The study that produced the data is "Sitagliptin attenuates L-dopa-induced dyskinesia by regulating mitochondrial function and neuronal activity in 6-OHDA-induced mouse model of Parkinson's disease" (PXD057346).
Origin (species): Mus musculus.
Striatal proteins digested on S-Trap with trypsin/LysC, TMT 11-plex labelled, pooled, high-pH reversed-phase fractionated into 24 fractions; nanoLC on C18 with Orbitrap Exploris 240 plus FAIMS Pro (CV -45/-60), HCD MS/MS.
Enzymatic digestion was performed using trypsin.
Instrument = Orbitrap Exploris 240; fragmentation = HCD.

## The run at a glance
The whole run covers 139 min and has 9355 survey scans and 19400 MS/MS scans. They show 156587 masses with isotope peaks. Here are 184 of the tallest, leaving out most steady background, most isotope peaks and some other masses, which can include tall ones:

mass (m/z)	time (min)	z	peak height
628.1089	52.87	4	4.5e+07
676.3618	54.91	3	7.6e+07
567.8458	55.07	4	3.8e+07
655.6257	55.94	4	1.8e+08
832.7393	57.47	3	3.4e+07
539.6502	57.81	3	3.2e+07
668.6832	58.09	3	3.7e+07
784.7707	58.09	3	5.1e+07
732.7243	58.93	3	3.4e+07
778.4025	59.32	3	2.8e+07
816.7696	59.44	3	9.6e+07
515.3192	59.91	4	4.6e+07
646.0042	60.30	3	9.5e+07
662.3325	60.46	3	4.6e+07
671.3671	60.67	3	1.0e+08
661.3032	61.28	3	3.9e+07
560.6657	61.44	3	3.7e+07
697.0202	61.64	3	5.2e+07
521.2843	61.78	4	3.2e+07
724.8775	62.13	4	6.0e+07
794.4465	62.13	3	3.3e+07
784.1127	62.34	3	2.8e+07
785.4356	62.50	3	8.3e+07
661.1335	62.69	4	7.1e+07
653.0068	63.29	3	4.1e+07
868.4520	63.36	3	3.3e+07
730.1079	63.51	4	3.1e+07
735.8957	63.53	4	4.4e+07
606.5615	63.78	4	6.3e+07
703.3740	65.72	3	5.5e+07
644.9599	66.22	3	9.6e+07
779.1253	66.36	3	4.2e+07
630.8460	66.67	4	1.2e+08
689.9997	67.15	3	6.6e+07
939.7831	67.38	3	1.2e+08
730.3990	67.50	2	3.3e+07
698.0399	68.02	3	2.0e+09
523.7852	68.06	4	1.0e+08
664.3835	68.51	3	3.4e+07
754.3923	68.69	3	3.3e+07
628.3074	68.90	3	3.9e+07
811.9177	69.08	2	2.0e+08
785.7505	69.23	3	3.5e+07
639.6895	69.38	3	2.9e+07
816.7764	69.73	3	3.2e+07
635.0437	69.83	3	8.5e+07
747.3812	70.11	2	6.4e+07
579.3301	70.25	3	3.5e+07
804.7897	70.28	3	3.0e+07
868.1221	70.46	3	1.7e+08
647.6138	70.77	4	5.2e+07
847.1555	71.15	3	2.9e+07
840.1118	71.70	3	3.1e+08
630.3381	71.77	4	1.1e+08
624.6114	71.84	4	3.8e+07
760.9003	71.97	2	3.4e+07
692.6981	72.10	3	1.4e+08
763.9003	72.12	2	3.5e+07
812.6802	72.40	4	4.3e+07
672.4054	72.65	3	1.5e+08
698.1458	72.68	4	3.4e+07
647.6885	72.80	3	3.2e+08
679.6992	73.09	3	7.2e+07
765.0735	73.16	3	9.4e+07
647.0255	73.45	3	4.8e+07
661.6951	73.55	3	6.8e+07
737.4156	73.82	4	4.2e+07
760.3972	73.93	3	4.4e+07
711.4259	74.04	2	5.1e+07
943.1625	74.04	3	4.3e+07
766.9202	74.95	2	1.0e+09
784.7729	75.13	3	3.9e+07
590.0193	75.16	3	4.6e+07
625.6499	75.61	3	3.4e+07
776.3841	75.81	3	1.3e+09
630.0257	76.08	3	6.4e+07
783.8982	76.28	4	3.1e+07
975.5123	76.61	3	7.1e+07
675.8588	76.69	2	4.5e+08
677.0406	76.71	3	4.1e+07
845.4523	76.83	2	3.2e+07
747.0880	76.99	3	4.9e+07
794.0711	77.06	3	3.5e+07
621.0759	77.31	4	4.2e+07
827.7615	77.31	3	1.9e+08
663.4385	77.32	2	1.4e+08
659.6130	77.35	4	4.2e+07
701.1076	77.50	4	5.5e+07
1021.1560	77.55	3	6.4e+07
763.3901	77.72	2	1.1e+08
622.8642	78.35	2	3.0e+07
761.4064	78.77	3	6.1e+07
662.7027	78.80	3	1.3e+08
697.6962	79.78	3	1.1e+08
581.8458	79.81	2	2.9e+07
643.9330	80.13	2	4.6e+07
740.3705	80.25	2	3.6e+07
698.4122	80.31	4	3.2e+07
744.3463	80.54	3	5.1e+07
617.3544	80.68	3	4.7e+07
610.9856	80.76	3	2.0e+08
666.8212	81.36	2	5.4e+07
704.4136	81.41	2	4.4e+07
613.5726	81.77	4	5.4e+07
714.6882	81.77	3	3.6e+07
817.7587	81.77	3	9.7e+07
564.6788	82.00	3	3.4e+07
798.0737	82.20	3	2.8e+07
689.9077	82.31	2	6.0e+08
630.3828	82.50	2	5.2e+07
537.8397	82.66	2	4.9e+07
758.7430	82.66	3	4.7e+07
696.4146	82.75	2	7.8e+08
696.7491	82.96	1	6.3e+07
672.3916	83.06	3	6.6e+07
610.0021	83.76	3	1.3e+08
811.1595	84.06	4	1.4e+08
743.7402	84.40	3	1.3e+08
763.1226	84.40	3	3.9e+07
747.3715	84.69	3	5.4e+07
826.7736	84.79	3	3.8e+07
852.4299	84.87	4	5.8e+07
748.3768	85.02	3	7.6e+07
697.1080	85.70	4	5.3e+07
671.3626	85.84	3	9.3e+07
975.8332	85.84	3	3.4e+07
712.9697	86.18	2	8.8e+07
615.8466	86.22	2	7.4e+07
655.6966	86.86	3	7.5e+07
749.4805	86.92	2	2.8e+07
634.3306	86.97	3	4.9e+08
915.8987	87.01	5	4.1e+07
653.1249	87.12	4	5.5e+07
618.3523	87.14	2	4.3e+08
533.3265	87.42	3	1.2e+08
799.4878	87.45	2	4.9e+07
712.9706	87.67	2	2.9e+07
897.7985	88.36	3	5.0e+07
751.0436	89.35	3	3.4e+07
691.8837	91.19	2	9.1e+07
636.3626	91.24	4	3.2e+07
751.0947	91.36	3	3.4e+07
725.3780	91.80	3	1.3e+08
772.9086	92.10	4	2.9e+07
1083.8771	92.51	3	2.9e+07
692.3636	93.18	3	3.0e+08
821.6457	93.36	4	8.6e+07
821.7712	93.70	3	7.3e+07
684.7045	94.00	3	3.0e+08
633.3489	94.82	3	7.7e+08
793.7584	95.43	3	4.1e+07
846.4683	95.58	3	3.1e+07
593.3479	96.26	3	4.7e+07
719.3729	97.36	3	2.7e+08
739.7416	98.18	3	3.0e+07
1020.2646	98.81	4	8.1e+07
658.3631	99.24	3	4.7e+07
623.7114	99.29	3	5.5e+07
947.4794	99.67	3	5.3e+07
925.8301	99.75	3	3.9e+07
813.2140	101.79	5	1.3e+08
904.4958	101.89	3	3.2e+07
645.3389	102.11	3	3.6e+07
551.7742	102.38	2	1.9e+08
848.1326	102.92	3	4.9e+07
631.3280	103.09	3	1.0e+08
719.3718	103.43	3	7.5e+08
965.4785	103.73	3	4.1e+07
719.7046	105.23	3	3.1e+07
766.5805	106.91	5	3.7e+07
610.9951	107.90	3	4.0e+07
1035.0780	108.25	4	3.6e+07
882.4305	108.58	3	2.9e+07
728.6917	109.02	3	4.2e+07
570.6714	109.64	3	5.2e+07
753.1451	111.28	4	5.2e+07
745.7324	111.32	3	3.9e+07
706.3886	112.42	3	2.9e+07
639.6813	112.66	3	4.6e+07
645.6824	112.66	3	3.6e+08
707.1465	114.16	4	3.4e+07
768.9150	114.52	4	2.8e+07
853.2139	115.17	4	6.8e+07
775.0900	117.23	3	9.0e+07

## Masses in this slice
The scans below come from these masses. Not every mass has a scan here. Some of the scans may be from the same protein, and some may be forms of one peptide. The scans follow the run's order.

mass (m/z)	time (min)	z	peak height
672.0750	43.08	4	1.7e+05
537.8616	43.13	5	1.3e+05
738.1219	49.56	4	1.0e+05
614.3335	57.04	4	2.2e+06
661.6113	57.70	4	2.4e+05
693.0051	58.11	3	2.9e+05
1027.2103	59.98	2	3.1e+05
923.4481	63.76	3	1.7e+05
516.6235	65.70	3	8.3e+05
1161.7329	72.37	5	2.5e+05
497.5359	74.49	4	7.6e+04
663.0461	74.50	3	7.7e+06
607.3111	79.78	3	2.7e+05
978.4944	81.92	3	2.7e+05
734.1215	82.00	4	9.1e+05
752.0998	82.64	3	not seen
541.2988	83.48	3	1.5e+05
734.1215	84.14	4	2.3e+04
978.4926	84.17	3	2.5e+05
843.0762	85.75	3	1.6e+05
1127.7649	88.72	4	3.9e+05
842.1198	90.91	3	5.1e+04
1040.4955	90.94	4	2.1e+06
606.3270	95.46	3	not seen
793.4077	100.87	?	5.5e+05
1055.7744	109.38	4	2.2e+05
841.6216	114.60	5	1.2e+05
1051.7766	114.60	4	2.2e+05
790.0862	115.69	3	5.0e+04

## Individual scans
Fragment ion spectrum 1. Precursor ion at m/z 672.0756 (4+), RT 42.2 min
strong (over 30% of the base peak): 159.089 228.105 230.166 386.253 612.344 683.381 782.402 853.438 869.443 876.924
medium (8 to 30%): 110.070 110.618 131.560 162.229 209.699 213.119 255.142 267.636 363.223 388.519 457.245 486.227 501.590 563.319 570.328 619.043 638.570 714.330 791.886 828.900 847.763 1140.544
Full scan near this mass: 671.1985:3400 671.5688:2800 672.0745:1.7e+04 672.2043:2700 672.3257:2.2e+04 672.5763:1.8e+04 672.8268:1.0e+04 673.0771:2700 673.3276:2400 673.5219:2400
Peak annotations:
ion	m/z
y4	457.25
y5 +L	570.33
b2 +[TMT6plex]-VG	386.25
b4 +PE	612.34
b5 +A	683.38
b7 +AD	869.44
b13 2+	791.89
y2-NH3	255.14
y7-CH4SO	782.40
y8-CH4SO	853.44
int PHGREH	714.33
imm H	110.07
imm W	159.09
cleaved tag	230.17
Proposed sequence: [TMT6plex]-VGPEAADPHGREHWAEM[Oxidation]LANPR
Probability correct: 90%
Other contenders: nothing close
From: Synaptotagmin-3 (Syt3, O35681)

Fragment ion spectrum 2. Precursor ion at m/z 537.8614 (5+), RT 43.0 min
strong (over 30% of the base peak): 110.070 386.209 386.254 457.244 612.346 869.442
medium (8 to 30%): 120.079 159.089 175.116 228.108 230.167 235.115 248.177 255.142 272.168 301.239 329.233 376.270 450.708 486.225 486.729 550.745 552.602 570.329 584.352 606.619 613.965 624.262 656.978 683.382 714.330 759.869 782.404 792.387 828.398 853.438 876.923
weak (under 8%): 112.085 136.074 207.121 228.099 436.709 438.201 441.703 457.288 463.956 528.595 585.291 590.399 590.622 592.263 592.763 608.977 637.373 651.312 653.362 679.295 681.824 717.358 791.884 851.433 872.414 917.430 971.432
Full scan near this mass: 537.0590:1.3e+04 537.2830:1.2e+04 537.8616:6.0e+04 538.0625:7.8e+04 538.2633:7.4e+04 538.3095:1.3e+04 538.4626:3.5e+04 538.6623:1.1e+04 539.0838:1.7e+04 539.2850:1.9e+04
Same neutral mass as scan 1, at another charge. Recurring here: scan 1's b2, b4, b5, b7, b13 2+, y4 and y5.
Peak annotations:
ion	m/z
y1 +R	175.12
y2 +P	272.17
y3 +N	386.21
y4 +A	457.24
y5 +L	570.33
y6 +M[Oxidation]	717.36
y8 +AE	917.43
b1 +[TMT6plex]-V	329.23
b2 +G	386.25
b4 +PE	612.35
b5 +A	683.38
b7 +AD	869.44
b13 2+	791.88
b15 3+ +WA	613.97
b16 3+ +E	656.98
y2-NH3	255.14
y6-CH4SO	653.36
y7-CH4SO	782.40
y8-CH4SO	853.44
y8-NH3 2+	450.71
b7-H2O	851.43
a1	301.24
a4	584.35
int PH-CO	207.12
int PH	235.12
int PHGREH	714.33
imm H	110.07
imm R-NH3	112.09
imm W	159.09
cleaved tag	230.17
Proposed sequence: [TMT6plex]-VGPEAADPHGREHWAEM[Oxidation]LANPR
Probability correct: 99%
Other contenders: nothing close
From: Synaptotagmin-3 (Syt3, O35681)

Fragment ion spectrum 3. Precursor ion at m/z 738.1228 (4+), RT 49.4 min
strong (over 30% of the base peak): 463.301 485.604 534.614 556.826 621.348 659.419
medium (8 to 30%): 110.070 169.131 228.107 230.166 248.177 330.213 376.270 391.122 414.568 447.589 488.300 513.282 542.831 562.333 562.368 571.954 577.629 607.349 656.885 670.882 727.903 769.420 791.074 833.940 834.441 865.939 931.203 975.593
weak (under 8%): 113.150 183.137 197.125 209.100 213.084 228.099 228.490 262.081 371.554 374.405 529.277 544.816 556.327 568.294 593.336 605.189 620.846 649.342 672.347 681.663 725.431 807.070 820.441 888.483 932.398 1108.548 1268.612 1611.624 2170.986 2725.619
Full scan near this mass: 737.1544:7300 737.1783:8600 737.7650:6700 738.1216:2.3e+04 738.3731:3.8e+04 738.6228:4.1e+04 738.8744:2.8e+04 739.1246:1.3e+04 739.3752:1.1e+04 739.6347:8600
Peak annotations:
ion	m/z
y1 +K[TMT6plex]	376.27
y2 +S	463.30
y3 +V	562.37
y4 +P	659.42
y4 2+	330.21
y6 +ND	888.48
b5	975.59
b5 2+	488.30
b6 2+ +H	556.83
b6 3+	371.55
b7 2+ +E	621.35
b7 3+	414.57
b8 2+ +V	670.88
b8 3+	447.59
b9 2+ +N	727.90
b9 3+	485.60
b10 3+ +M[Oxidation]	534.61
b11 2+ +E	865.94
b11 3+	577.63
int PV-CO	169.13
int PV	197.13
int DP	213.08
int NM[Oxidation]	262.08
int NM[Oxidation]E	391.12
imm H	110.07
cleaved tag	230.17
Proposed sequence: [TMT6plex]-K[TMT6plex]AVSMHEVNM[Oxidation]EMAENDPVSK[TMT6plex]
Probability correct: 95%
Other contenders: nothing close
From: Sodium/calcium exchanger 1 (Slc8a1, P70414)

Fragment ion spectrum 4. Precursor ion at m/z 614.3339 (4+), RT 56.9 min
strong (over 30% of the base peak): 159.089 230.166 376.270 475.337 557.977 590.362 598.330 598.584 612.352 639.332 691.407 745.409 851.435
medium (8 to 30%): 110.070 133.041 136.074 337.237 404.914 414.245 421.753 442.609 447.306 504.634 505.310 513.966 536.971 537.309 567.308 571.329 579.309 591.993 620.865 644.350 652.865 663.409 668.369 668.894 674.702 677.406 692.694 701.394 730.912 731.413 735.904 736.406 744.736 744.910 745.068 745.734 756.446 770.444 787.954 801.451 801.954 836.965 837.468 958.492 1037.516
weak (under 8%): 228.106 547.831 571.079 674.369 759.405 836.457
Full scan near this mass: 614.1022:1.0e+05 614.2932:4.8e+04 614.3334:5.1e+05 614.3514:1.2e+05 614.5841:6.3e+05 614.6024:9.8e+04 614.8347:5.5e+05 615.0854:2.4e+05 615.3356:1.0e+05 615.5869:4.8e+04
Peak annotations:
ion	m/z
y1 +K[TMT6plex]	376.27
y2 +V	475.34
y3 +D	590.36
y4 +T	691.41
y5 +C[Carbamidomethyl]	851.44
y6 +W	1037.52
y12 3+	674.37
b7 2+	652.87
b7-NH3 2+	644.35
precursor-CH4SO 4+	598.33
imm C(cam)	133.04
imm W	159.09
cleaved tag	230.17
precursor-CH4SO 4+ M+1	598.58
y12 3+ M+1	674.70
Proposed sequence: [TMT6plex]-GM[Oxidation]K[TMT6plex]DRLELWC[Carbamidomethyl]TDVK[TMT6plex]
Probability correct: 99%
Other contenders: nothing close
From: 26S proteasome non-ATPase regulatory subunit 13 (Psmd13, Q9WVJ2)

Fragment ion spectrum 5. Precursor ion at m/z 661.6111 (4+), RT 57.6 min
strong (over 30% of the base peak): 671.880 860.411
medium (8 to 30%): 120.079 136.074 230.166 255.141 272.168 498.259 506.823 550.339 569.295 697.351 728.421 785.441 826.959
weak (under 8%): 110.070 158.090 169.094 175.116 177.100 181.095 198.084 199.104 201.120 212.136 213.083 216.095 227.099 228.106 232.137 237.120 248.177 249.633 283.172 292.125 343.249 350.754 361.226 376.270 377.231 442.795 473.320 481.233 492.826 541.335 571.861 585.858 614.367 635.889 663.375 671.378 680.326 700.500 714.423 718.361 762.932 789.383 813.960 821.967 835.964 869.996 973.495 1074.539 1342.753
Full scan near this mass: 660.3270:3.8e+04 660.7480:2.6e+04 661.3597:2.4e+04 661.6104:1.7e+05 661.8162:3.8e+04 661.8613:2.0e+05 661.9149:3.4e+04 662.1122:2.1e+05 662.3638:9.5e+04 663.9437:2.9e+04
Peak annotations:
ion	m/z
y1 +R	175.12
y2 +P	272.17
y4 +PE	498.26
y4 2+	249.63
y5 +A	569.30
y6 +Q	697.35
y7 +Y	860.41
y8 +I	973.50
y9 +T	1074.54
b1 +[TMT6plex]-I	343.25
b2 +K[TMT6plex]	700.50
b2 2+	350.75
b4 2+ +PS	442.80
b5 2+ +Q	506.82
b6 2+ +S	550.34
b7 2+ +A	585.86
b8 2+ +G	614.37
b9 +D	1342.75
b9 2+	671.88
b10 2+ +I	728.42
b11 2+ +N	785.44
b12 2+ +T	835.96
y1-NH3	158.09
y2-NH3	255.14
y4-NH3	481.23
y6-NH3	680.33
b6-H2O 2+	541.34
b12-H2O 2+	826.96
int AP	169.09
int SQ-H2O	198.08
int PE-CO	199.10
int SQ	216.10
int PE	227.10
int YQ	292.13
imm Y	136.07
cleaved tag	230.17
Proposed sequence: [TMT6plex]-IK[TMT6plex]PSQSAGDINTIYQAPEPR
Probability correct: 99%
Other contenders: nothing close
From: Mitogen-activated protein kinase kinase kinase 3 (Map3k3, Q61084)

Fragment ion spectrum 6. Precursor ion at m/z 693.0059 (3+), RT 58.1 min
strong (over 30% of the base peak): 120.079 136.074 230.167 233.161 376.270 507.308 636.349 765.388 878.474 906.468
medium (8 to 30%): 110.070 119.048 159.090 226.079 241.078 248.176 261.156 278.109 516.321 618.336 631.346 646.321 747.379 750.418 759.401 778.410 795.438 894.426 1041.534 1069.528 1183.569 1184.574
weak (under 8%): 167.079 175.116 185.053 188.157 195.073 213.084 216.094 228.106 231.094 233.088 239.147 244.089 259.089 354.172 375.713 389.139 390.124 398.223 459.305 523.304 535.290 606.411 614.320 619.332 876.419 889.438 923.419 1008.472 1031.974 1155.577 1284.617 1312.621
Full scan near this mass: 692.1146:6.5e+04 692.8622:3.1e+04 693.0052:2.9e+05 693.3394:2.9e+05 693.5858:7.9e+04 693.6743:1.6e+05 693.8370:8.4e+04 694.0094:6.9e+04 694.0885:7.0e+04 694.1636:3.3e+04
Peak annotations:
ion	m/z
y1 +K[TMT6plex]	376.27
y2 +M	507.31
y3 +E	636.35
y4 +E	765.39
y5 +E	894.43
y6 +N	1008.47
b2 +FI	261.16
b4 +VR	516.32
b5 +D	631.35
b6 +F	778.41
b7 +Q	906.47
b8 +Y	1069.53
b9 +N	1183.57
b10 +E	1312.62
y3-H2O	618.34
y4-H2O	747.38
y5-H2O	876.42
b5-NH3	614.32
b7-NH3	889.44
a2	233.16
a6	750.42
a7	878.47
a8	1041.53
a9	1155.58
a10	1284.62
int NE-CO	216.09
int NE-H2O	226.08
int EE-CO	231.09
int EE-H2O	241.08
int NE	244.09
int EE	259.09
int YN	278.11
int EEM	390.12
imm F	120.08
imm Y	136.07
cleaved tag	230.17
b9 M+1	1184.57
Proposed sequence: FIVRDFQYNEEEMK[TMT6plex]
Probability correct: 99%
Other contenders: nothing close
From: V-type proton ATPase subunit C 1 (Atp6v1c1, Q9Z1G3)

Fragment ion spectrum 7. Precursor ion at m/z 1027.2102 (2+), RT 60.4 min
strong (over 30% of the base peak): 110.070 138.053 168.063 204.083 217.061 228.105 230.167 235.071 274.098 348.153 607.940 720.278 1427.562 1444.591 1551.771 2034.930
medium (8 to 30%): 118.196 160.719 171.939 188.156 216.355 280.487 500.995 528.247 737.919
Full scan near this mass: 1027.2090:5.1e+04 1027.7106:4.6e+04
Peak annotations: no assignments
Proposed sequence: no reliable match

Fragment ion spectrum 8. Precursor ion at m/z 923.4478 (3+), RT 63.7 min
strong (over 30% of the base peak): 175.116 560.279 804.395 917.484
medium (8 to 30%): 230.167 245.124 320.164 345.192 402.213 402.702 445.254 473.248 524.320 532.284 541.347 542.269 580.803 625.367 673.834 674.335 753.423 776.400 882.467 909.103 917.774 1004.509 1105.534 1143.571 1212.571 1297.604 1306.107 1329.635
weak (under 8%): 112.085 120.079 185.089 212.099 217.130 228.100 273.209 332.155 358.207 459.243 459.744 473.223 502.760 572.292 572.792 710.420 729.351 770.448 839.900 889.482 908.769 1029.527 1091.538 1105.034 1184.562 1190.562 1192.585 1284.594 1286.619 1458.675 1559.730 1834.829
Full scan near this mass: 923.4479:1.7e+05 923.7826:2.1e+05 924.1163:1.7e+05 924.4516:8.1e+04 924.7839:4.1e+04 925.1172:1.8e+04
Peak annotations:
ion	m/z
y1 +R	175.12
y4 +PLR	541.35
y6 +QT	770.45
y9 2+ +NFE	580.80
y11 2+ +GE	673.83
y19 2+	1105.03
y22 2+ +GAS	1212.57
b1 +[TMT6plex]-D	345.19
b2 +G	402.21
b3 +A	473.25
b4 +S	560.28
b6 +PF	804.40
b7 +I	917.48
b8 +S	1004.51
b9 +S	1091.54
b10 +T	1192.59
b22 2+	1297.60
y4-NH3	524.32
y5-NH3	625.37
y6-NH3	753.42
y7-NH3	882.47
y8-NH3	1029.53
y9-NH3	1143.57
y9-NH3 2+	572.29
y11-NH3	1329.64
y12-NH3	1458.68
y12-H2O 2+	729.35
y13-NH3	1559.73
y16-NH3	1834.83
b4-H2O	542.27
a3	445.25
a4	532.28
a6	776.40
a7	889.48
precursor-NH3 3+	917.77
int SP	185.09
int PF-CO	217.13
int PF	245.12
int SPF	332.16
int PFI	358.21
imm R-NH3	112.09
imm F	120.08
cleaved tag	230.17
y9-NH3 2+ M+1	572.79
y11 2+ M+1	674.34
Proposed sequence: [TMT6plex]-DGASPFISSTTEGENFEQTPLRR
Probability correct: 99%
Other contenders: nothing close
From: DENN domain-containing protein 5A (Dennd5a, Q6PAL8)

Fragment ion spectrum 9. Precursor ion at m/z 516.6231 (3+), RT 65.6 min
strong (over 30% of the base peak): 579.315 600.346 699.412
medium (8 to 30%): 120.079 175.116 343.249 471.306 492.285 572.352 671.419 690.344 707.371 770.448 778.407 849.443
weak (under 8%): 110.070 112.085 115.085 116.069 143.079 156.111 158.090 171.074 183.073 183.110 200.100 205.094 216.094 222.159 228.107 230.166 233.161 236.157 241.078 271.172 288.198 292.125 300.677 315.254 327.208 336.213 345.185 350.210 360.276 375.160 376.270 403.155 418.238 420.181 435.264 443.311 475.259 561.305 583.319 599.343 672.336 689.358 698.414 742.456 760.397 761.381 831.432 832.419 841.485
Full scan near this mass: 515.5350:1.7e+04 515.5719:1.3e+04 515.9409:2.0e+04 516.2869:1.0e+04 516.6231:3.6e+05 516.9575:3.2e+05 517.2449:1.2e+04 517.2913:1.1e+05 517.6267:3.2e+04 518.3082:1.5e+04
Peak annotations:
ion	m/z
y1 +R	175.12
y2 +I	288.20
y3 +F	435.26
y4 +G	492.29
y5 +S	579.32
y6 +Q	707.37
y7 +A	778.41
y8 +A	849.44
b1 +[TMT6plex]-I	343.25
b2 +Q	471.31
b3 +E	600.35
b4 +V	699.41
b5 +A	770.45
b6 +A	841.49
y1-NH3	158.09
y2-NH3	271.17
y3-NH3	418.24
y4-NH3	475.26
y5-H2O	561.31
y6-H2O	689.36
y6-NH3	690.34
y6-H2O 2+	345.19
y7-H2O	760.40
y7-NH3	761.38
y8-H2O	831.43
y8-NH3	832.42
b3-NH3	583.32
a1	315.25
a2	443.31
a3	572.35
a4	671.42
a5	742.46
int AA-CO	115.09
int AA	143.08
int AQ	200.10
int GF	205.09
int QS	216.09
int SGF	292.13
int QSGF	420.18
imm R-NH3	112.09
imm F	120.08
cleaved tag	230.17
Proposed sequence: [TMT6plex]-IQEVAAQSGFIR
Probability correct: 99%
Other contenders: nothing close
From: Long-chain-fatty-acid--CoA ligase ACSBG1 (Acsbg1, Q99PU5)

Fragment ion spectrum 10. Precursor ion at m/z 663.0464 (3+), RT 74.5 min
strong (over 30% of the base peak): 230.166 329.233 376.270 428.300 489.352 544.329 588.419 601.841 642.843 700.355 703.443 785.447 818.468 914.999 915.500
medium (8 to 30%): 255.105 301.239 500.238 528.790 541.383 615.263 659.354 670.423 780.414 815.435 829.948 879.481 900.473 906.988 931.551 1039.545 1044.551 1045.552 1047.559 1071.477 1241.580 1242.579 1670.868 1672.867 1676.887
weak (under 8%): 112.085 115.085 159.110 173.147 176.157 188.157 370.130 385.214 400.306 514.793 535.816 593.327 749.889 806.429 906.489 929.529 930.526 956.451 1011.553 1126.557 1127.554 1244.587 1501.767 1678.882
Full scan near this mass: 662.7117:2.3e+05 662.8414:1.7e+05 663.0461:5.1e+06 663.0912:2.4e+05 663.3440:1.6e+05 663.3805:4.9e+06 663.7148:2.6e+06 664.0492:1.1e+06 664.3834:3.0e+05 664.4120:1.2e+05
Peak annotations:
ion	m/z
y1 +K[TMT6plex]	376.27
y2 +L	489.35
y3 +V	588.42
y4 +D	703.44
y5 +D	818.47
y6 +I	931.55
y7 2+ +R	544.33
y8 2+ +D	601.84
y9 2+ +D	659.35
y11 2+ +IE	780.41
y12 2+ +V	829.95
b1 +[TMT6plex]-V	329.23
b2 +V	428.30
b3 +I	541.38
b4 +E	670.42
b5 +D	785.45
b6 +D	900.47
b7 2+ +R	528.79
b9 2+ +ID	642.84
b10 2+ +D	700.36
b11 2+ +V	749.89
b12 2+ +L	806.43
y7-NH3 2+	535.82
y8-NH3 2+	593.33
b7-NH3	1039.55
a1	301.24
a2	400.31
int DRI	385.21
int DDRI	500.24
imm R-NH3	112.09
cleaved tag	230.17
Proposed sequence: [TMT6plex]-VVIEDDRIDDVLK[TMT6plex]
Probability correct: 99%
Other contenders: nothing close
From: Calcium/calmodulin-dependent protein kinase II inhibitor 1 (Camk2n1, Q6QWF9) (or a close relative)

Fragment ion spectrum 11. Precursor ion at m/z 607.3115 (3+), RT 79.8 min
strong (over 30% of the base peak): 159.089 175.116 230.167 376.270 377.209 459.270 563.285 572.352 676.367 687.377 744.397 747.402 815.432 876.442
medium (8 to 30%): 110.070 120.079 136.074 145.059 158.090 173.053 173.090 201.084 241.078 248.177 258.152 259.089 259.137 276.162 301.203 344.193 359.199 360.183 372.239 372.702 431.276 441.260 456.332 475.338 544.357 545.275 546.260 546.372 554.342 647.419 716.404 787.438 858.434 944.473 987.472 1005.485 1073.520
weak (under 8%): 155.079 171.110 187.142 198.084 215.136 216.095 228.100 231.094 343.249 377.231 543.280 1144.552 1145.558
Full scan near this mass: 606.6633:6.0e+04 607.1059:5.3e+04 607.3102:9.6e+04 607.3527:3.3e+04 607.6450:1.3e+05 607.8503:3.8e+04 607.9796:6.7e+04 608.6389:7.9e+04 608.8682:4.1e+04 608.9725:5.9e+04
Peak annotations:
ion	m/z
y1 +R	175.12
y2 +T	276.16
y3 +T	377.21
y4 +W	563.29
y5 +L	676.37
y6 +A	747.40
y7 +E	876.44
y8 +E	1005.49
b1 +[TMT6plex]-A	301.20
b2 +A	372.24
b3 +S	459.27
b4 +L	572.35
b5 +D	687.38
b6 +G	744.40
b7 +A	815.43
b8 +E	944.47
b9 +E	1073.52
b10 +A	1144.55
y1-NH3	158.09
y2-H2O	258.15
y2-NH3	259.14
y3-H2O	359.20
y3-NH3	360.18
y4-H2O	545.28
y4-NH3	546.26
y7-H2O	858.43
y8-H2O	987.47
b3-H2O	441.26
b4-H2O	554.34
a3	431.28
a4	544.36
a6	716.40
a7	787.44
int DG-CO	145.06
int DG	173.05
int AE-CO	173.09
int AE	201.08
int EE-CO	231.09
int EE-H2O	241.08
int EE	259.09
imm W	159.09
cleaved tag	230.17
b10 M+1	1145.56
Proposed sequence: [TMT6plex]-AASLDGAEEALWTTR
Probability correct: 99%
Other contenders: nothing close
From: Long-chain-fatty-acid--CoA ligase ACSBG1 (Acsbg1, Q99PU5)

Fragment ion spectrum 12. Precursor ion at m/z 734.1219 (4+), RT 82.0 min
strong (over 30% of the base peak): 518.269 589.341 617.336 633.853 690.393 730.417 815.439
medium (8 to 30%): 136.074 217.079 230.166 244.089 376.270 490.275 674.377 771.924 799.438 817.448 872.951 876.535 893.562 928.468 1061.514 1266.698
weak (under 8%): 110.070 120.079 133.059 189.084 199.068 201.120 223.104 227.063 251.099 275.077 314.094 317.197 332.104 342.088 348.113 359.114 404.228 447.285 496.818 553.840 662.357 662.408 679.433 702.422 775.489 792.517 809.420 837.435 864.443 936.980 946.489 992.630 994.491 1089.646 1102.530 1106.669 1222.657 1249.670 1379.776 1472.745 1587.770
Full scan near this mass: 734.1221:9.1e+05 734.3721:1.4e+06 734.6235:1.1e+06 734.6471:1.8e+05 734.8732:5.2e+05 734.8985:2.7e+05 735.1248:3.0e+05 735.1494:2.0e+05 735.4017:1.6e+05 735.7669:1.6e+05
Peak annotations:
ion	m/z
y1 +K[TMT6plex]	376.27
y3 +FR	679.43
y4 +L	792.52
y5 +T	893.56
y5 2+	447.29
y6 +V	992.63
y6 2+	496.82
y7 +N	1106.67
y7 2+	553.84
y8 +C[Carbamidomethyl]	1266.70
y8 2+	633.85
y9 +L	1379.78
y9 2+	690.39
y10 2+ +Y	771.92
y11 2+ +S	815.44
y12 2+ +D	872.95
y13 2+ +Q	936.98
y14 2+ +D	994.49
y16 2+ +SE	1102.53
b1 +[TMT6plex]-S	317.20
b2 +S	404.23
b3 +N	518.27
b4 +V	617.34
b5 +L	730.42
b6 +S	817.45
b7 +E	946.49
b8 +D	1061.51
y3-NH3	662.41
y4-NH3	775.49
y5-NH3	876.54
y7-NH3	1089.65
y8-NH3	1249.67
y12-NH3 2+	864.44
y13-NH3 2+	928.47
b6-H2O	799.44
a3	490.28
a4	589.34
a5	702.42
int SE-CO	189.08
int SE-H2O	199.07
int LS	201.12
int SE	217.08
int SY-CO	223.10
int DQ	244.09
int SY	251.10
int C[Carbamidomethyl]N	275.08
int SED-H2O	314.09
int SED	332.10
int DQD	359.11
imm F	120.08
imm Y	136.07
cleaved tag	230.17
Proposed sequence: [TMT6plex]-SSNVLSEDQDSYLC[Carbamidomethyl]NVTLFRK[TMT6plex]
Probability correct: 99%
Other contenders: nothing close
From: V-type proton ATPase subunit C 1 (Atp6v1c1, Q9Z1G3)

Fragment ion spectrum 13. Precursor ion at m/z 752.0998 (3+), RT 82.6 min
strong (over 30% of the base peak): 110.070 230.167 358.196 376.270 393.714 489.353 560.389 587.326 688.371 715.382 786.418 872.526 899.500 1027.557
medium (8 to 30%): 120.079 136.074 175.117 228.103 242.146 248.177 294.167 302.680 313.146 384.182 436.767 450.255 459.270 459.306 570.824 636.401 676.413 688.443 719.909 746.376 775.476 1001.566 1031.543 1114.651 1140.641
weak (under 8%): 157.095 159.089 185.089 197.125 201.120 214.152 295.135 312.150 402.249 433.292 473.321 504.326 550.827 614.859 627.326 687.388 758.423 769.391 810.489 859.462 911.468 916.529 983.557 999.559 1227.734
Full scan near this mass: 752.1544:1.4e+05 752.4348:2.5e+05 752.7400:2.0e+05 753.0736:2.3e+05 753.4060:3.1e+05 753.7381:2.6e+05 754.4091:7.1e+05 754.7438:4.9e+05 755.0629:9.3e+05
Peak annotations:
ion	m/z
y1 +K[TMT6plex]	376.27
y2 +L	489.35
y3 +A	560.39
y4 +Q	688.44
y5 +S	775.48
y6 +P	872.53
y6 2+	436.77
y7 +E	1001.57
y8 +L	1114.65
y9 +I	1227.73
b2 +[TMT6plex]-TA	402.25
b3 +G	459.27
b4 +Q	587.33
b5 +Q	715.38
b6 +A	786.42
b7 +L	899.50
b8 +Q	1027.56
b9 +I	1140.64
y7-H2O	983.56
b6-NH3	769.39
a5	687.39
a6	758.42
a8	999.56
int PS-CO	157.10
int PS	185.09
int LQ-CO	214.15
int LQ	242.15
int PSQ-H2O	295.14
int PSQ	313.15
int PSQA	384.18
cleaved tag	230.17
Proposed sequence: [TMT6plex]-TAGQQALQILEPSQALK[TMT6plex]
Probability correct: 99%
Other contenders: nothing close
From: DNA polymerase kappa (Polk, Q9QUG2)

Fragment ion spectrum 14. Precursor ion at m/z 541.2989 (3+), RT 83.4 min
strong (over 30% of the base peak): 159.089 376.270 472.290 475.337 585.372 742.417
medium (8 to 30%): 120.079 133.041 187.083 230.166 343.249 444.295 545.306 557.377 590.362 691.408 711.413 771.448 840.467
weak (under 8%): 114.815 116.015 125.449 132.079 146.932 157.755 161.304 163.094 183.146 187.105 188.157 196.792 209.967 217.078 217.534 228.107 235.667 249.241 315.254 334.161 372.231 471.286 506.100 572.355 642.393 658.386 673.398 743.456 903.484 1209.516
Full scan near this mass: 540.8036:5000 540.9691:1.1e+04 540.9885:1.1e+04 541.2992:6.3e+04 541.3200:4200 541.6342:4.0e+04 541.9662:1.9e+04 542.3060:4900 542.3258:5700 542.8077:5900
Compared with scan 4, this peptide measures about 832.43 Da lighter. Recurring here: that scan's y1, y2, y3 and y4.
Peak annotations:
ion	m/z
y1 +K[TMT6plex]	376.27
y2 +V	475.34
y3 +D	590.36
y4 +T	691.41
b1 +[TMT6plex]-L	343.25
b2 +E	472.29
b3 +L	585.37
b4 +W	771.45
y3-H2O	572.36
y4-H2O	673.40
a1	315.25
a2	444.30
a3	557.38
a4	743.46
int TD	217.08
imm C(cam)	133.04
imm W	159.09
cleaved tag	230.17
Proposed sequence: [TMT6plex]-LELWC[Carbamidomethyl]TDVK[TMT6plex]
Probability correct: 99%
Other contenders: nothing close
From: 26S proteasome non-ATPase regulatory subunit 13 (Psmd13, Q9WVJ2)

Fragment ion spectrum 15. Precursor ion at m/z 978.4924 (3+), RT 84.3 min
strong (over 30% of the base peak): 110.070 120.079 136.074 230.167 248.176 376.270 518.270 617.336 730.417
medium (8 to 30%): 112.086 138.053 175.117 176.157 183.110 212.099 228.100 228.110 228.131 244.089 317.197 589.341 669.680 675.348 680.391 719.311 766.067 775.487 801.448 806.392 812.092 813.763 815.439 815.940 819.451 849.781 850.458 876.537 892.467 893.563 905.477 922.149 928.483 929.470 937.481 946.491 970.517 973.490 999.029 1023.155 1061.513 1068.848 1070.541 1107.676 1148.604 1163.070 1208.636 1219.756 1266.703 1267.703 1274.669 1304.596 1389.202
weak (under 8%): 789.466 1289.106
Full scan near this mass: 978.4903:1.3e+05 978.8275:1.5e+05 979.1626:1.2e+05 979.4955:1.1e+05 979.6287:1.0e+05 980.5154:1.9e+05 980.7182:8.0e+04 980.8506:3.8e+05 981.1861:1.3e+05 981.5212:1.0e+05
Same neutral mass as scan 12, in a different charge state, but 2 min later. Shared peaks include scan 12's b4, b5, b7, b8, y1, y5, y8 and y11 2+.
Peak annotations:
ion	m/z
y1 +K[TMT6plex]	376.27
y5	893.56
y8 +C[Carbamidomethyl]NV	1266.70
y11 2+ +SYL	815.44
b1 +[TMT6plex]-S	317.20
b3 +SN	518.27
b4 +V	617.34
b5 +L	730.42
b7 +SE	946.49
b8 +D	1061.51
b10 +QD	1304.60
y4-NH3	775.49
y5-NH3	876.54
b7-H2O	928.48
b7-NH3	929.47
a4	589.34
imm R-NH3	112.09
imm F	120.08
imm Y	136.07
cleaved tag	230.17
y11 2+ M+1	815.94
Proposed sequence: [TMT6plex]-SSNVLSEDQDSYLC[Carbamidomethyl]NVTLFRK[TMT6plex]
Probability correct: 99%
Other contenders: nothing close
From: V-type proton ATPase subunit C 1 (Atp6v1c1, Q9Z1G3)

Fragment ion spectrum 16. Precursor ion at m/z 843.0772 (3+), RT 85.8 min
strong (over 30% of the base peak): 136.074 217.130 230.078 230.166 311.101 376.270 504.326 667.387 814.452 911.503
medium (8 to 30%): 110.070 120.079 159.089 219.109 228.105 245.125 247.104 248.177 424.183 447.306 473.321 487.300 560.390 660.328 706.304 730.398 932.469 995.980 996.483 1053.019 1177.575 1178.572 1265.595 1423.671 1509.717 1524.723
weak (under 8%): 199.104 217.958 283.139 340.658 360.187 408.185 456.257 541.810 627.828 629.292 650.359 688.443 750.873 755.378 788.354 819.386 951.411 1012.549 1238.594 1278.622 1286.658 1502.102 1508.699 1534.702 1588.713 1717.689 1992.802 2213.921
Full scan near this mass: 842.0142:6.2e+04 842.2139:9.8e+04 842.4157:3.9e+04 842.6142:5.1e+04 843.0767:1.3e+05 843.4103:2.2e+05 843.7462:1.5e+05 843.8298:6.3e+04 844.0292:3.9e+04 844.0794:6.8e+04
Peak annotations:
ion	m/z
y1 +K[TMT6plex]	376.27
y2 +Q	504.33
y3 +Y	667.39
y4 +F	814.45
y5 +P	911.50
y5 2+	456.26
y6 +T	1012.55
y14 2+	995.98
b2 +YM[Oxidation]	311.10
b3 +L	424.18
y2-NH3	487.30
y3-NH3	650.36
b2-CH4SO	247.10
b3-CH4SO	360.19
b10-CH4SO	1178.57
b11-CH4SO	1265.60
int TP	199.10
int PF-CO	217.13
int PF	245.13
int PFY	408.19
imm F	120.08
imm Y	136.07
imm W	159.09
cleaved tag	230.17
y14 2+ M+1	996.48
Proposed sequence: YM[Oxidation]LLYGDRVDSWTPFYQK[TMT6plex]
Probability correct: 99%
Other contenders: nothing close
From: Contactin-associated protein 1 (Cntnap1, O54991)

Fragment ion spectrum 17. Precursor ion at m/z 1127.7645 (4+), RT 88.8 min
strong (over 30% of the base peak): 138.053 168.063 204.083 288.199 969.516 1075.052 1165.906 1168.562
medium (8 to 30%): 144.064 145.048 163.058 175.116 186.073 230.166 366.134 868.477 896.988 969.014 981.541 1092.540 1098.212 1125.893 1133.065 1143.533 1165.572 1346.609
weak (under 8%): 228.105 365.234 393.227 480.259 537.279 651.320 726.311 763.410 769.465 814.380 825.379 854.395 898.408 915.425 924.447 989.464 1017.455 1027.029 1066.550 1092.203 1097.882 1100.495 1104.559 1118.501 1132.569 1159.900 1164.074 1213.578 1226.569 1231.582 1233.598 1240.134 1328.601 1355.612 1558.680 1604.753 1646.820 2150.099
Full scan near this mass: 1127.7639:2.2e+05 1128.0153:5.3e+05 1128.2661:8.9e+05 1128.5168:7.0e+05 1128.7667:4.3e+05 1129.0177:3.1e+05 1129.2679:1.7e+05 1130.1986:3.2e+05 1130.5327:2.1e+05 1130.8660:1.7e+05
Peak annotations:
ion	m/z
y1 +R	175.12
y2 +I	288.20
y5 +YC[Carbamidomethyl]D	726.31
y6 +V	825.38
y7 +V	924.45
y9 +PF	1168.56
y10 2+ +K[TMT6plex]	763.41
y12 2+ +PL	868.48
y13 2+ +G	896.99
y15 2+ +GS	969.01
y17 2+ +PD	1075.05
y18 2+ +D	1132.57
b1 +[TMT6plex]-Y	393.23
b2 +S	480.26
b3 +G	537.28
b4 +N	651.32
b5 +Y	814.38
b6 +T	915.43
b8 +ID	1143.53
b10 +PD	1355.61
b6-NH3	898.41
a1	365.23
HexNAc fragment oxonium	138.05
HexNAc fragment oxonium	144.06
HexNAc-2H2O oxonium	168.06
HexNAc-H2O oxonium	186.07
HexNAc oxonium	204.08
HexHexNAc oxonium	366.13
Y0 3+	1097.88
Y1 3+	1165.57
cleaved tag	230.17
y15 2+ M+1	969.52
Y0 3+ M+1	1098.21
y18 2+ M+1	1133.07
Y1 3+ M+1	1165.91
Proposed sequence: [TMT6plex]-YSGNYTIDPDGSGPLK[TMT6plex]PFVVYC[Carbamidomethyl]DIR, glycosylated (about 1216 Da of glycan, composition uncertain)
Probability correct: 90%
Other contenders: nothing close
From: Contactin-associated protein 1 (Cntnap1, O54991)

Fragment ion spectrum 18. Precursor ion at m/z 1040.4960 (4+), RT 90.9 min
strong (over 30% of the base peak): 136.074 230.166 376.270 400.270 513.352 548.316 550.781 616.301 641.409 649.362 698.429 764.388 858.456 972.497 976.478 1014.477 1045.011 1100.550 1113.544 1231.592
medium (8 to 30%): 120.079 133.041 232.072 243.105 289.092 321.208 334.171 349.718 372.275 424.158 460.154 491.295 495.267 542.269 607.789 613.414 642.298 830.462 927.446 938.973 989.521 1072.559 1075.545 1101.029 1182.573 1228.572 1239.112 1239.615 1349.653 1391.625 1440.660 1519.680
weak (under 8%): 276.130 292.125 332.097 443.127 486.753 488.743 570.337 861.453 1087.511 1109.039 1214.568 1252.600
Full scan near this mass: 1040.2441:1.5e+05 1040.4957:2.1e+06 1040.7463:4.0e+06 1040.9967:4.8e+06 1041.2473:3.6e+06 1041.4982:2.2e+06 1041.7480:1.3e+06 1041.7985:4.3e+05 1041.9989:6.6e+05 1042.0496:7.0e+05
Peak annotations:
ion	m/z
y1 +K[TMT6plex]	376.27
y2 +D	491.30
y3 +G	548.32
y4 +T	649.36
y5 +D	764.39
y6 +Y	927.45
y7 +S	1014.48
y8 +V	1113.54
y9 +D	1228.57
y12 2+ +K[TMT6plex]QY	938.97
y14 2+ +PD	1045.01
y15 2+ +Q	1109.04
y16 2+ +F	1182.57
y17 2+ +L	1239.11
b2 +[TMT6plex]-GI	400.27
b3 +L	513.35
b4 +Q	641.41
b5 +G	698.43
b6 +C[Carbamidomethyl]	858.46
b7 +N	972.50
b8 +Q	1100.55
b9 +M	1231.59
b10 +C[Carbamidomethyl]	1391.63
b12 +AG	1519.68
b9-NH3	1214.57
a2	372.28
a4	613.41
a6	830.46
a8	1072.56
int C[Carbamidomethyl]A	232.07
int NQ	243.11
int FQ	276.13
int C[Carbamidomethyl]AG	289.09
int QY	292.13
int GC[Carbamidomethyl]N	332.10
int GYL	334.17
int QGC[Carbamidomethyl]N	460.15
int PDK[TMT6plex]	570.34
int PDK[TMT6plex]QY	861.45
int PDK[TMT6plex]QYD	976.48
imm F	120.08
imm C(cam)	133.04
imm Y	136.07
cleaved tag	230.17
y17 2+ M+1	1239.62
Proposed sequence: [TMT6plex]-GILQGC[Carbamidomethyl]NQMC[Carbamidomethyl]AGYLFQPDK[TMT6plex]QYDVSYDTGDK[TMT6plex]
Probability correct: 99%
Other contenders: nothing close
From: Glutamate decarboxylase 1 (Gad1, P48318)

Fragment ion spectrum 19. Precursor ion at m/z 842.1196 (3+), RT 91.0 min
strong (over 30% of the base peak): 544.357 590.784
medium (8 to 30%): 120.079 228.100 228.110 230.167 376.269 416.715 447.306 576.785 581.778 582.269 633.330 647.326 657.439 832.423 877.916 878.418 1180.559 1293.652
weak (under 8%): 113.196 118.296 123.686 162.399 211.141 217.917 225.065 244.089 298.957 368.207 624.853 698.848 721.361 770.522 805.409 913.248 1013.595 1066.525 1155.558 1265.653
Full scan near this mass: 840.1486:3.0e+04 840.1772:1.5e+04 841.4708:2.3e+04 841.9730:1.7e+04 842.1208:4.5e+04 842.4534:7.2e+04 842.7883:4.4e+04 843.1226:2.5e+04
Peak annotations:
ion	m/z
y1 +K[TMT6plex]	376.27
y2 +A	447.31
y3 +P	544.36
y4 +L	657.44
y5 +L	770.52
y7 +QD	1013.60
b5	832.42
b5 2+	416.72
b7 +FS	1066.53
b8 +N	1180.56
b8 2+	590.78
b9 +L	1293.65
b9 2+	647.33
b13 2+	877.92
b8-H2O 2+	581.78
b8-NH3 2+	582.27
a9	1265.65
int LP	211.14
int QD	244.09
imm F	120.08
cleaved tag	230.17
b13 2+ M+1	878.42
Proposed sequence: [TMT6plex]-RTETDFSNLFAQDLLPAK[TMT6plex]
Probability correct: 99%
Other contenders: nothing close
From: Glutamate decarboxylase 1 (Gad1, P48318)

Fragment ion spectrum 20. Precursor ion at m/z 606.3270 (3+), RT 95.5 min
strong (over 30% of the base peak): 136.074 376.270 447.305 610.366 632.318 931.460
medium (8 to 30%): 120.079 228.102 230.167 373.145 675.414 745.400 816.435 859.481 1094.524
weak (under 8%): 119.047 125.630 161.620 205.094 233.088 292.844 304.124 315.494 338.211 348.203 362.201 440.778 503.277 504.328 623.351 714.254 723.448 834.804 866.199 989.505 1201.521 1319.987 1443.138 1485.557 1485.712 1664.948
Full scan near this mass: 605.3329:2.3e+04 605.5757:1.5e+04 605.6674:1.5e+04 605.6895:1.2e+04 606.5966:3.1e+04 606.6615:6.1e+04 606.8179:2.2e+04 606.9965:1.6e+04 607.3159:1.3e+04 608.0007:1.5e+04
Peak annotations:
ion	m/z
y1 +K[TMT6plex]	376.27
y2 +A	447.31
y3 +Y	610.37
y4 +L	723.45
b2 +[TMT6plex]-C[Carbamidomethyl]L	503.28
b3 +E	632.32
b4 +L	745.40
b5 +A	816.44
b6 +D	931.46
b7 +Y	1094.52
a1	362.20
imm Y	136.07
cleaved tag	230.17
Proposed sequence: [TMT6plex]-C[Carbamidomethyl]LELADYLYAK[TMT6plex]
Probability correct: 99%
Other contenders: nothing close
From: Glutamate decarboxylase 1 (Gad1, P48318)

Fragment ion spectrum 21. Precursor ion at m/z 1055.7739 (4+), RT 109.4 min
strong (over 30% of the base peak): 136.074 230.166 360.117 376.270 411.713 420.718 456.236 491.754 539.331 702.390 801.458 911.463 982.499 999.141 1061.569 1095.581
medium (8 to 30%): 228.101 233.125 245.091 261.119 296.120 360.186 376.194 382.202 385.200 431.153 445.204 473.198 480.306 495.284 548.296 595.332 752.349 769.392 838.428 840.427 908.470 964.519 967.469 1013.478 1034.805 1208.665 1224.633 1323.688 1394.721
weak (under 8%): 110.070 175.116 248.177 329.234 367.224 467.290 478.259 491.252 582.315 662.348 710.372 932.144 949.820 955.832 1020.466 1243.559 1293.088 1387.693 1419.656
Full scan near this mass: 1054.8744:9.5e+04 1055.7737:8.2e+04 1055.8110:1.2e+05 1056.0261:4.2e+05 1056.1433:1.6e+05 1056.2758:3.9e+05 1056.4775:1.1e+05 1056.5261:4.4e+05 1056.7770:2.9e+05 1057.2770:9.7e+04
Peak annotations:
ion	m/z
y1 +K[TMT6plex]	376.27
y2 +Y	539.33
y3 +Y	702.39
y4 +V	801.46
y5 +Y	964.52
y6 +P	1061.57
y7 +Y	1224.63
y8 +Y	1387.69
b1 +[TMT6plex]-H	367.22
b2 +L	480.31
b3 +D	595.33
b5 +SS	769.39
b5 2+	385.20
b6 +A	840.43
b6 2+	420.72
b7 +A	911.46
b7 2+	456.24
b8 +A	982.50
b8 2+	491.75
b9 +I	1095.58
b9 2+	548.30
b10 +I	1208.67
b11 +D	1323.69
b11 2+	662.35
b12 +A	1394.72
b5-H2O 2+	376.19
b6-H2O 2+	411.71
int YP-CO	233.13
int PM[Oxidation]	245.09
int YP	261.12
int PM[Oxidation]D	360.12
int PYV	360.19
int PGLN	382.20
int DAPM[Oxidation]	431.15
int PM[Oxidation]DI	473.20
int PGLNL	495.28
int PGLNLS	582.32
imm H	110.07
imm Y	136.07
cleaved tag	230.17
Proposed sequence: [TMT6plex]-HLDSSAAAIIDAPM[Oxidation]DIPGLNLSQQEYYPYVYYK[TMT6plex]
Probability correct: 99%
Other contenders: nothing close
From: V-type proton ATPase subunit C 1 (Atp6v1c1, Q9Z1G3)

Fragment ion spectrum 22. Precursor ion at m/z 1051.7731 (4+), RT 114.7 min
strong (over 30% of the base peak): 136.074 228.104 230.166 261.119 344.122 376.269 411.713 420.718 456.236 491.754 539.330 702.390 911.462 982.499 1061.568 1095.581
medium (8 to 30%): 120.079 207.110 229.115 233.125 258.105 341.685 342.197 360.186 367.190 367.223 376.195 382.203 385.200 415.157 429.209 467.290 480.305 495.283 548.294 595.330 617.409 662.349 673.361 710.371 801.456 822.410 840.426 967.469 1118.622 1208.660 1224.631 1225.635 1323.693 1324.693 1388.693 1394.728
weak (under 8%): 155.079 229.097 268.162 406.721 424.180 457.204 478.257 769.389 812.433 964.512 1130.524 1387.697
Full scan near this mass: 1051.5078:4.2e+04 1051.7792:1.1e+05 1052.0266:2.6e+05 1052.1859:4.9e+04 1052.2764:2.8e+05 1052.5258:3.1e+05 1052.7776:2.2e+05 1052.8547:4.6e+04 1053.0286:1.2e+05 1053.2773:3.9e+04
Against scan 21, this peptide measures about 16.00 Da lighter. The peaks in common include that scan's y1, y2, y3, y4, y5, y6, y7 and y8.
Peak annotations:
ion	m/z
y1 +K[TMT6plex]	376.27
y2 +Y	539.33
y3 +Y	702.39
y4 +V	801.46
y5 +Y	964.51
y6 +P	1061.57
y7 +Y	1224.63
y8 +Y	1387.70
b1 +[TMT6plex]-H	367.22
b2 +L	480.31
b3 +D	595.33
b4 2+ +S	341.69
b5 +S	769.39
b5 2+	385.20
b6 +A	840.43
b6 2+	420.72
b7 +A	911.46
b7 2+	456.24
b8 +A	982.50
b8 2+	491.75
b9 +I	1095.58
b9 2+	548.29
b10 +I	1208.66
b11 +D	1323.69
b11 2+	662.35
b12 +A	1394.73
b5-H2O 2+	376.20
b6-H2O	822.41
b6-H2O 2+	411.71
a6	812.43
int PG	155.08
int PM	229.10
int LD	229.12
int YP-CO	233.13
int QE	258.11
int YP	261.12
int IPG	268.16
int IID	342.20
int PMD	344.12
int PYV	360.19
int PGLN	382.20
int DAPM	415.16
int YYP	424.18
int PMDI	457.20
int PGLNL	495.28
imm Y	136.07
cleaved tag	230.17
y7 M+1	1225.64
b11 M+1	1324.69
Proposed sequence: [TMT6plex]-HLDSSAAAIIDAPMDIPGLNLSQQEYYPYVYYK[TMT6plex]
Probability correct: 99%
Other contenders: nothing close
From: V-type proton ATPase subunit C 1 (Atp6v1c1, Q9Z1G3)

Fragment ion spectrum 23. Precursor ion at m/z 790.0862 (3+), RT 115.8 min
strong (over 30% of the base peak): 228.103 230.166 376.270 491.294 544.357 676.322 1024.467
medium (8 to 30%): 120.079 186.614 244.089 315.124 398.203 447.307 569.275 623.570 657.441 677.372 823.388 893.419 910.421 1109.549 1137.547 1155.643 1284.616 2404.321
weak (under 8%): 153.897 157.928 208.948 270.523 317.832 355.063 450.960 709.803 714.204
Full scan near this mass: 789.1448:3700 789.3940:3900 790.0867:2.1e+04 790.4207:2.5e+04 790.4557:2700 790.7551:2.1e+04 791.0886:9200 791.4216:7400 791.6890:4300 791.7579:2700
Against scan 19, this peptide measures about 156.10 Da lighter. The peaks in common include that scan's y1, y2, y3 and y4. Shifted by that mass: scan 19's b5 to 676.32 (b4 here), b7 to 910.42 (b6 here), b8 to 1024.47 (b7 here), b9 to 1137.55 (b8 here).
Peak annotations:
ion	m/z
y1 +K[TMT6plex]	376.27
y2 +A	447.31
y3 +P	544.36
y4 +L	657.44
b4	676.32
b5 +F	823.39
b6 +S	910.42
b7 +N	1024.47
b8 +L	1137.55
b9 +F	1284.62
a8	1109.55
int QD	244.09
int AQD	315.12
imm F	120.08
cleaved tag	230.17
Proposed sequence: [TMT6plex]-TETDFSNLFAQDLLPAK[TMT6plex]
Probability correct: 99%
Other contenders: nothing close
From: Glutamate decarboxylase 1 (Gad1, P48318)

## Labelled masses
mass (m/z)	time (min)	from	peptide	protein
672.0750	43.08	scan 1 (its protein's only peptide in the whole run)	[TMT6plex]-VGPEAADPHGREHWAEM[Oxidation]LANPR	Syt3 (rests on one peptide)
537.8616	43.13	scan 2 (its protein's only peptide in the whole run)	[TMT6plex]-VGPEAADPHGREHWAEM[Oxidation]LANPR	Syt3 (rests on one peptide)
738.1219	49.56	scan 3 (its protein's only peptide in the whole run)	[TMT6plex]-K[TMT6plex]AVSMHEVNM[Oxidation]EMAENDPVSK[TMT6plex]	Slc8a1 (rests on one peptide)
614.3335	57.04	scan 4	[TMT6plex]-GM[Oxidation]K[TMT6plex]DRLELWC[Carbamidomethyl]TDVK[TMT6plex]	Psmd13
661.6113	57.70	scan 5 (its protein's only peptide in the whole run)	[TMT6plex]-IK[TMT6plex]PSQSAGDINTIYQAPEPR	Map3k3 (rests on one peptide)
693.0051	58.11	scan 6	FIVRDFQYNEEEMK[TMT6plex]	Atp6v1c1
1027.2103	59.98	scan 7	unknown	-
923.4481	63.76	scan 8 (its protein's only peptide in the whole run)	[TMT6plex]-DGASPFISSTTEGENFEQTPLRR	Dennd5a (rests on one peptide)
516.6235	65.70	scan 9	[TMT6plex]-IQEVAAQSGFIR	Acsbg1
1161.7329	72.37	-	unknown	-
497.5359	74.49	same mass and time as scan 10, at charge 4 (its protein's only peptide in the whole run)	[TMT6plex]-VVIEDDRIDDVLK[TMT6plex]	Camk2n1 (or a close relative) (rests on one peptide)
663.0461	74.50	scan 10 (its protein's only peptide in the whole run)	[TMT6plex]-VVIEDDRIDDVLK[TMT6plex]	Camk2n1 (or a close relative) (rests on one peptide)
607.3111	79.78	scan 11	[TMT6plex]-AASLDGAEEALWTTR	Acsbg1
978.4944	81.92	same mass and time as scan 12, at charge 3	[TMT6plex]-SSNVLSEDQDSYLC[Carbamidomethyl]NVTLFRK[TMT6plex]	Atp6v1c1
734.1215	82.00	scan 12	[TMT6plex]-SSNVLSEDQDSYLC[Carbamidomethyl]NVTLFRK[TMT6plex]	Atp6v1c1
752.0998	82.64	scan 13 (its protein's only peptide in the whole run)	[TMT6plex]-TAGQQALQILEPSQALK[TMT6plex]	Polk (rests on one peptide)
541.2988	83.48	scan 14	[TMT6plex]-LELWC[Carbamidomethyl]TDVK[TMT6plex]	Psmd13
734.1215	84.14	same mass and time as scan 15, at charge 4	[TMT6plex]-SSNVLSEDQDSYLC[Carbamidomethyl]NVTLFRK[TMT6plex]	Atp6v1c1
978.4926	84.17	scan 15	[TMT6plex]-SSNVLSEDQDSYLC[Carbamidomethyl]NVTLFRK[TMT6plex]	Atp6v1c1
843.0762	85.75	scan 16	YM[Oxidation]LLYGDRVDSWTPFYQK[TMT6plex]	Cntnap1
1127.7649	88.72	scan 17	[TMT6plex]-YSGNYTIDPDGSGPLK[TMT6plex]PFVVYC[Carbamidomethyl]DIR plus an N-glycan near 1216 Da; its composition is open	Cntnap1
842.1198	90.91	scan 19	[TMT6plex]-RTETDFSNLFAQDLLPAK[TMT6plex]	Gad1
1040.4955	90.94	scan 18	[TMT6plex]-GILQGC[Carbamidomethyl]NQMC[Carbamidomethyl]AGYLFQPDK[TMT6plex]QYDVSYDTGDK[TMT6plex]	Gad1
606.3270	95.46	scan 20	[TMT6plex]-C[Carbamidomethyl]LELADYLYAK[TMT6plex]	Gad1
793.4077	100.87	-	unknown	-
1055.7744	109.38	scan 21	[TMT6plex]-HLDSSAAAIIDAPM[Oxidation]DIPGLNLSQQEYYPYVYYK[TMT6plex]	Atp6v1c1
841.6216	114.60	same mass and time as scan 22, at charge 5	[TMT6plex]-HLDSSAAAIIDAPMDIPGLNLSQQEYYPYVYYK[TMT6plex]	Atp6v1c1
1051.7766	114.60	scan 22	[TMT6plex]-HLDSSAAAIIDAPMDIPGLNLSQQEYYPYVYYK[TMT6plex]	Atp6v1c1
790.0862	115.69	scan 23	[TMT6plex]-TETDFSNLFAQDLLPAK[TMT6plex]	Gad1

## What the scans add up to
- Scans 4 and 14: 2 peptides of 26S proteasome non-ATPase regulatory subunit 13 (Psmd13, Q9WVJ2). These scans cover residues 348-361 of its 376 residues.
- Scans 6, 12, 15, 21 and 22: 3 peptides of V-type proton ATPase subunit C 1 (Atp6v1c1, Q9Z1G3). These scans cover residues 212-232, 246-259 and 341-373 of its 382 residues.
- Scans 9 and 11: 2 peptides of Long-chain-fatty-acid--CoA ligase ACSBG1 (Acsbg1, Q99PU5). These scans cover residues 68-82 and 383-394 of its 721 residues.
- Scans 16 and 17: 2 peptides of Contactin-associated protein 1 (Cntnap1, O54991). These scans cover residues 101-118 and 595-619 of its 1385 residues.
- Scans 18, 19, 20 and 23: 4 peptides of Glutamate decarboxylase 1 (Gad1, P48318). These scans cover residues 89-106, 421-450 and 482-492 of its 593 residues.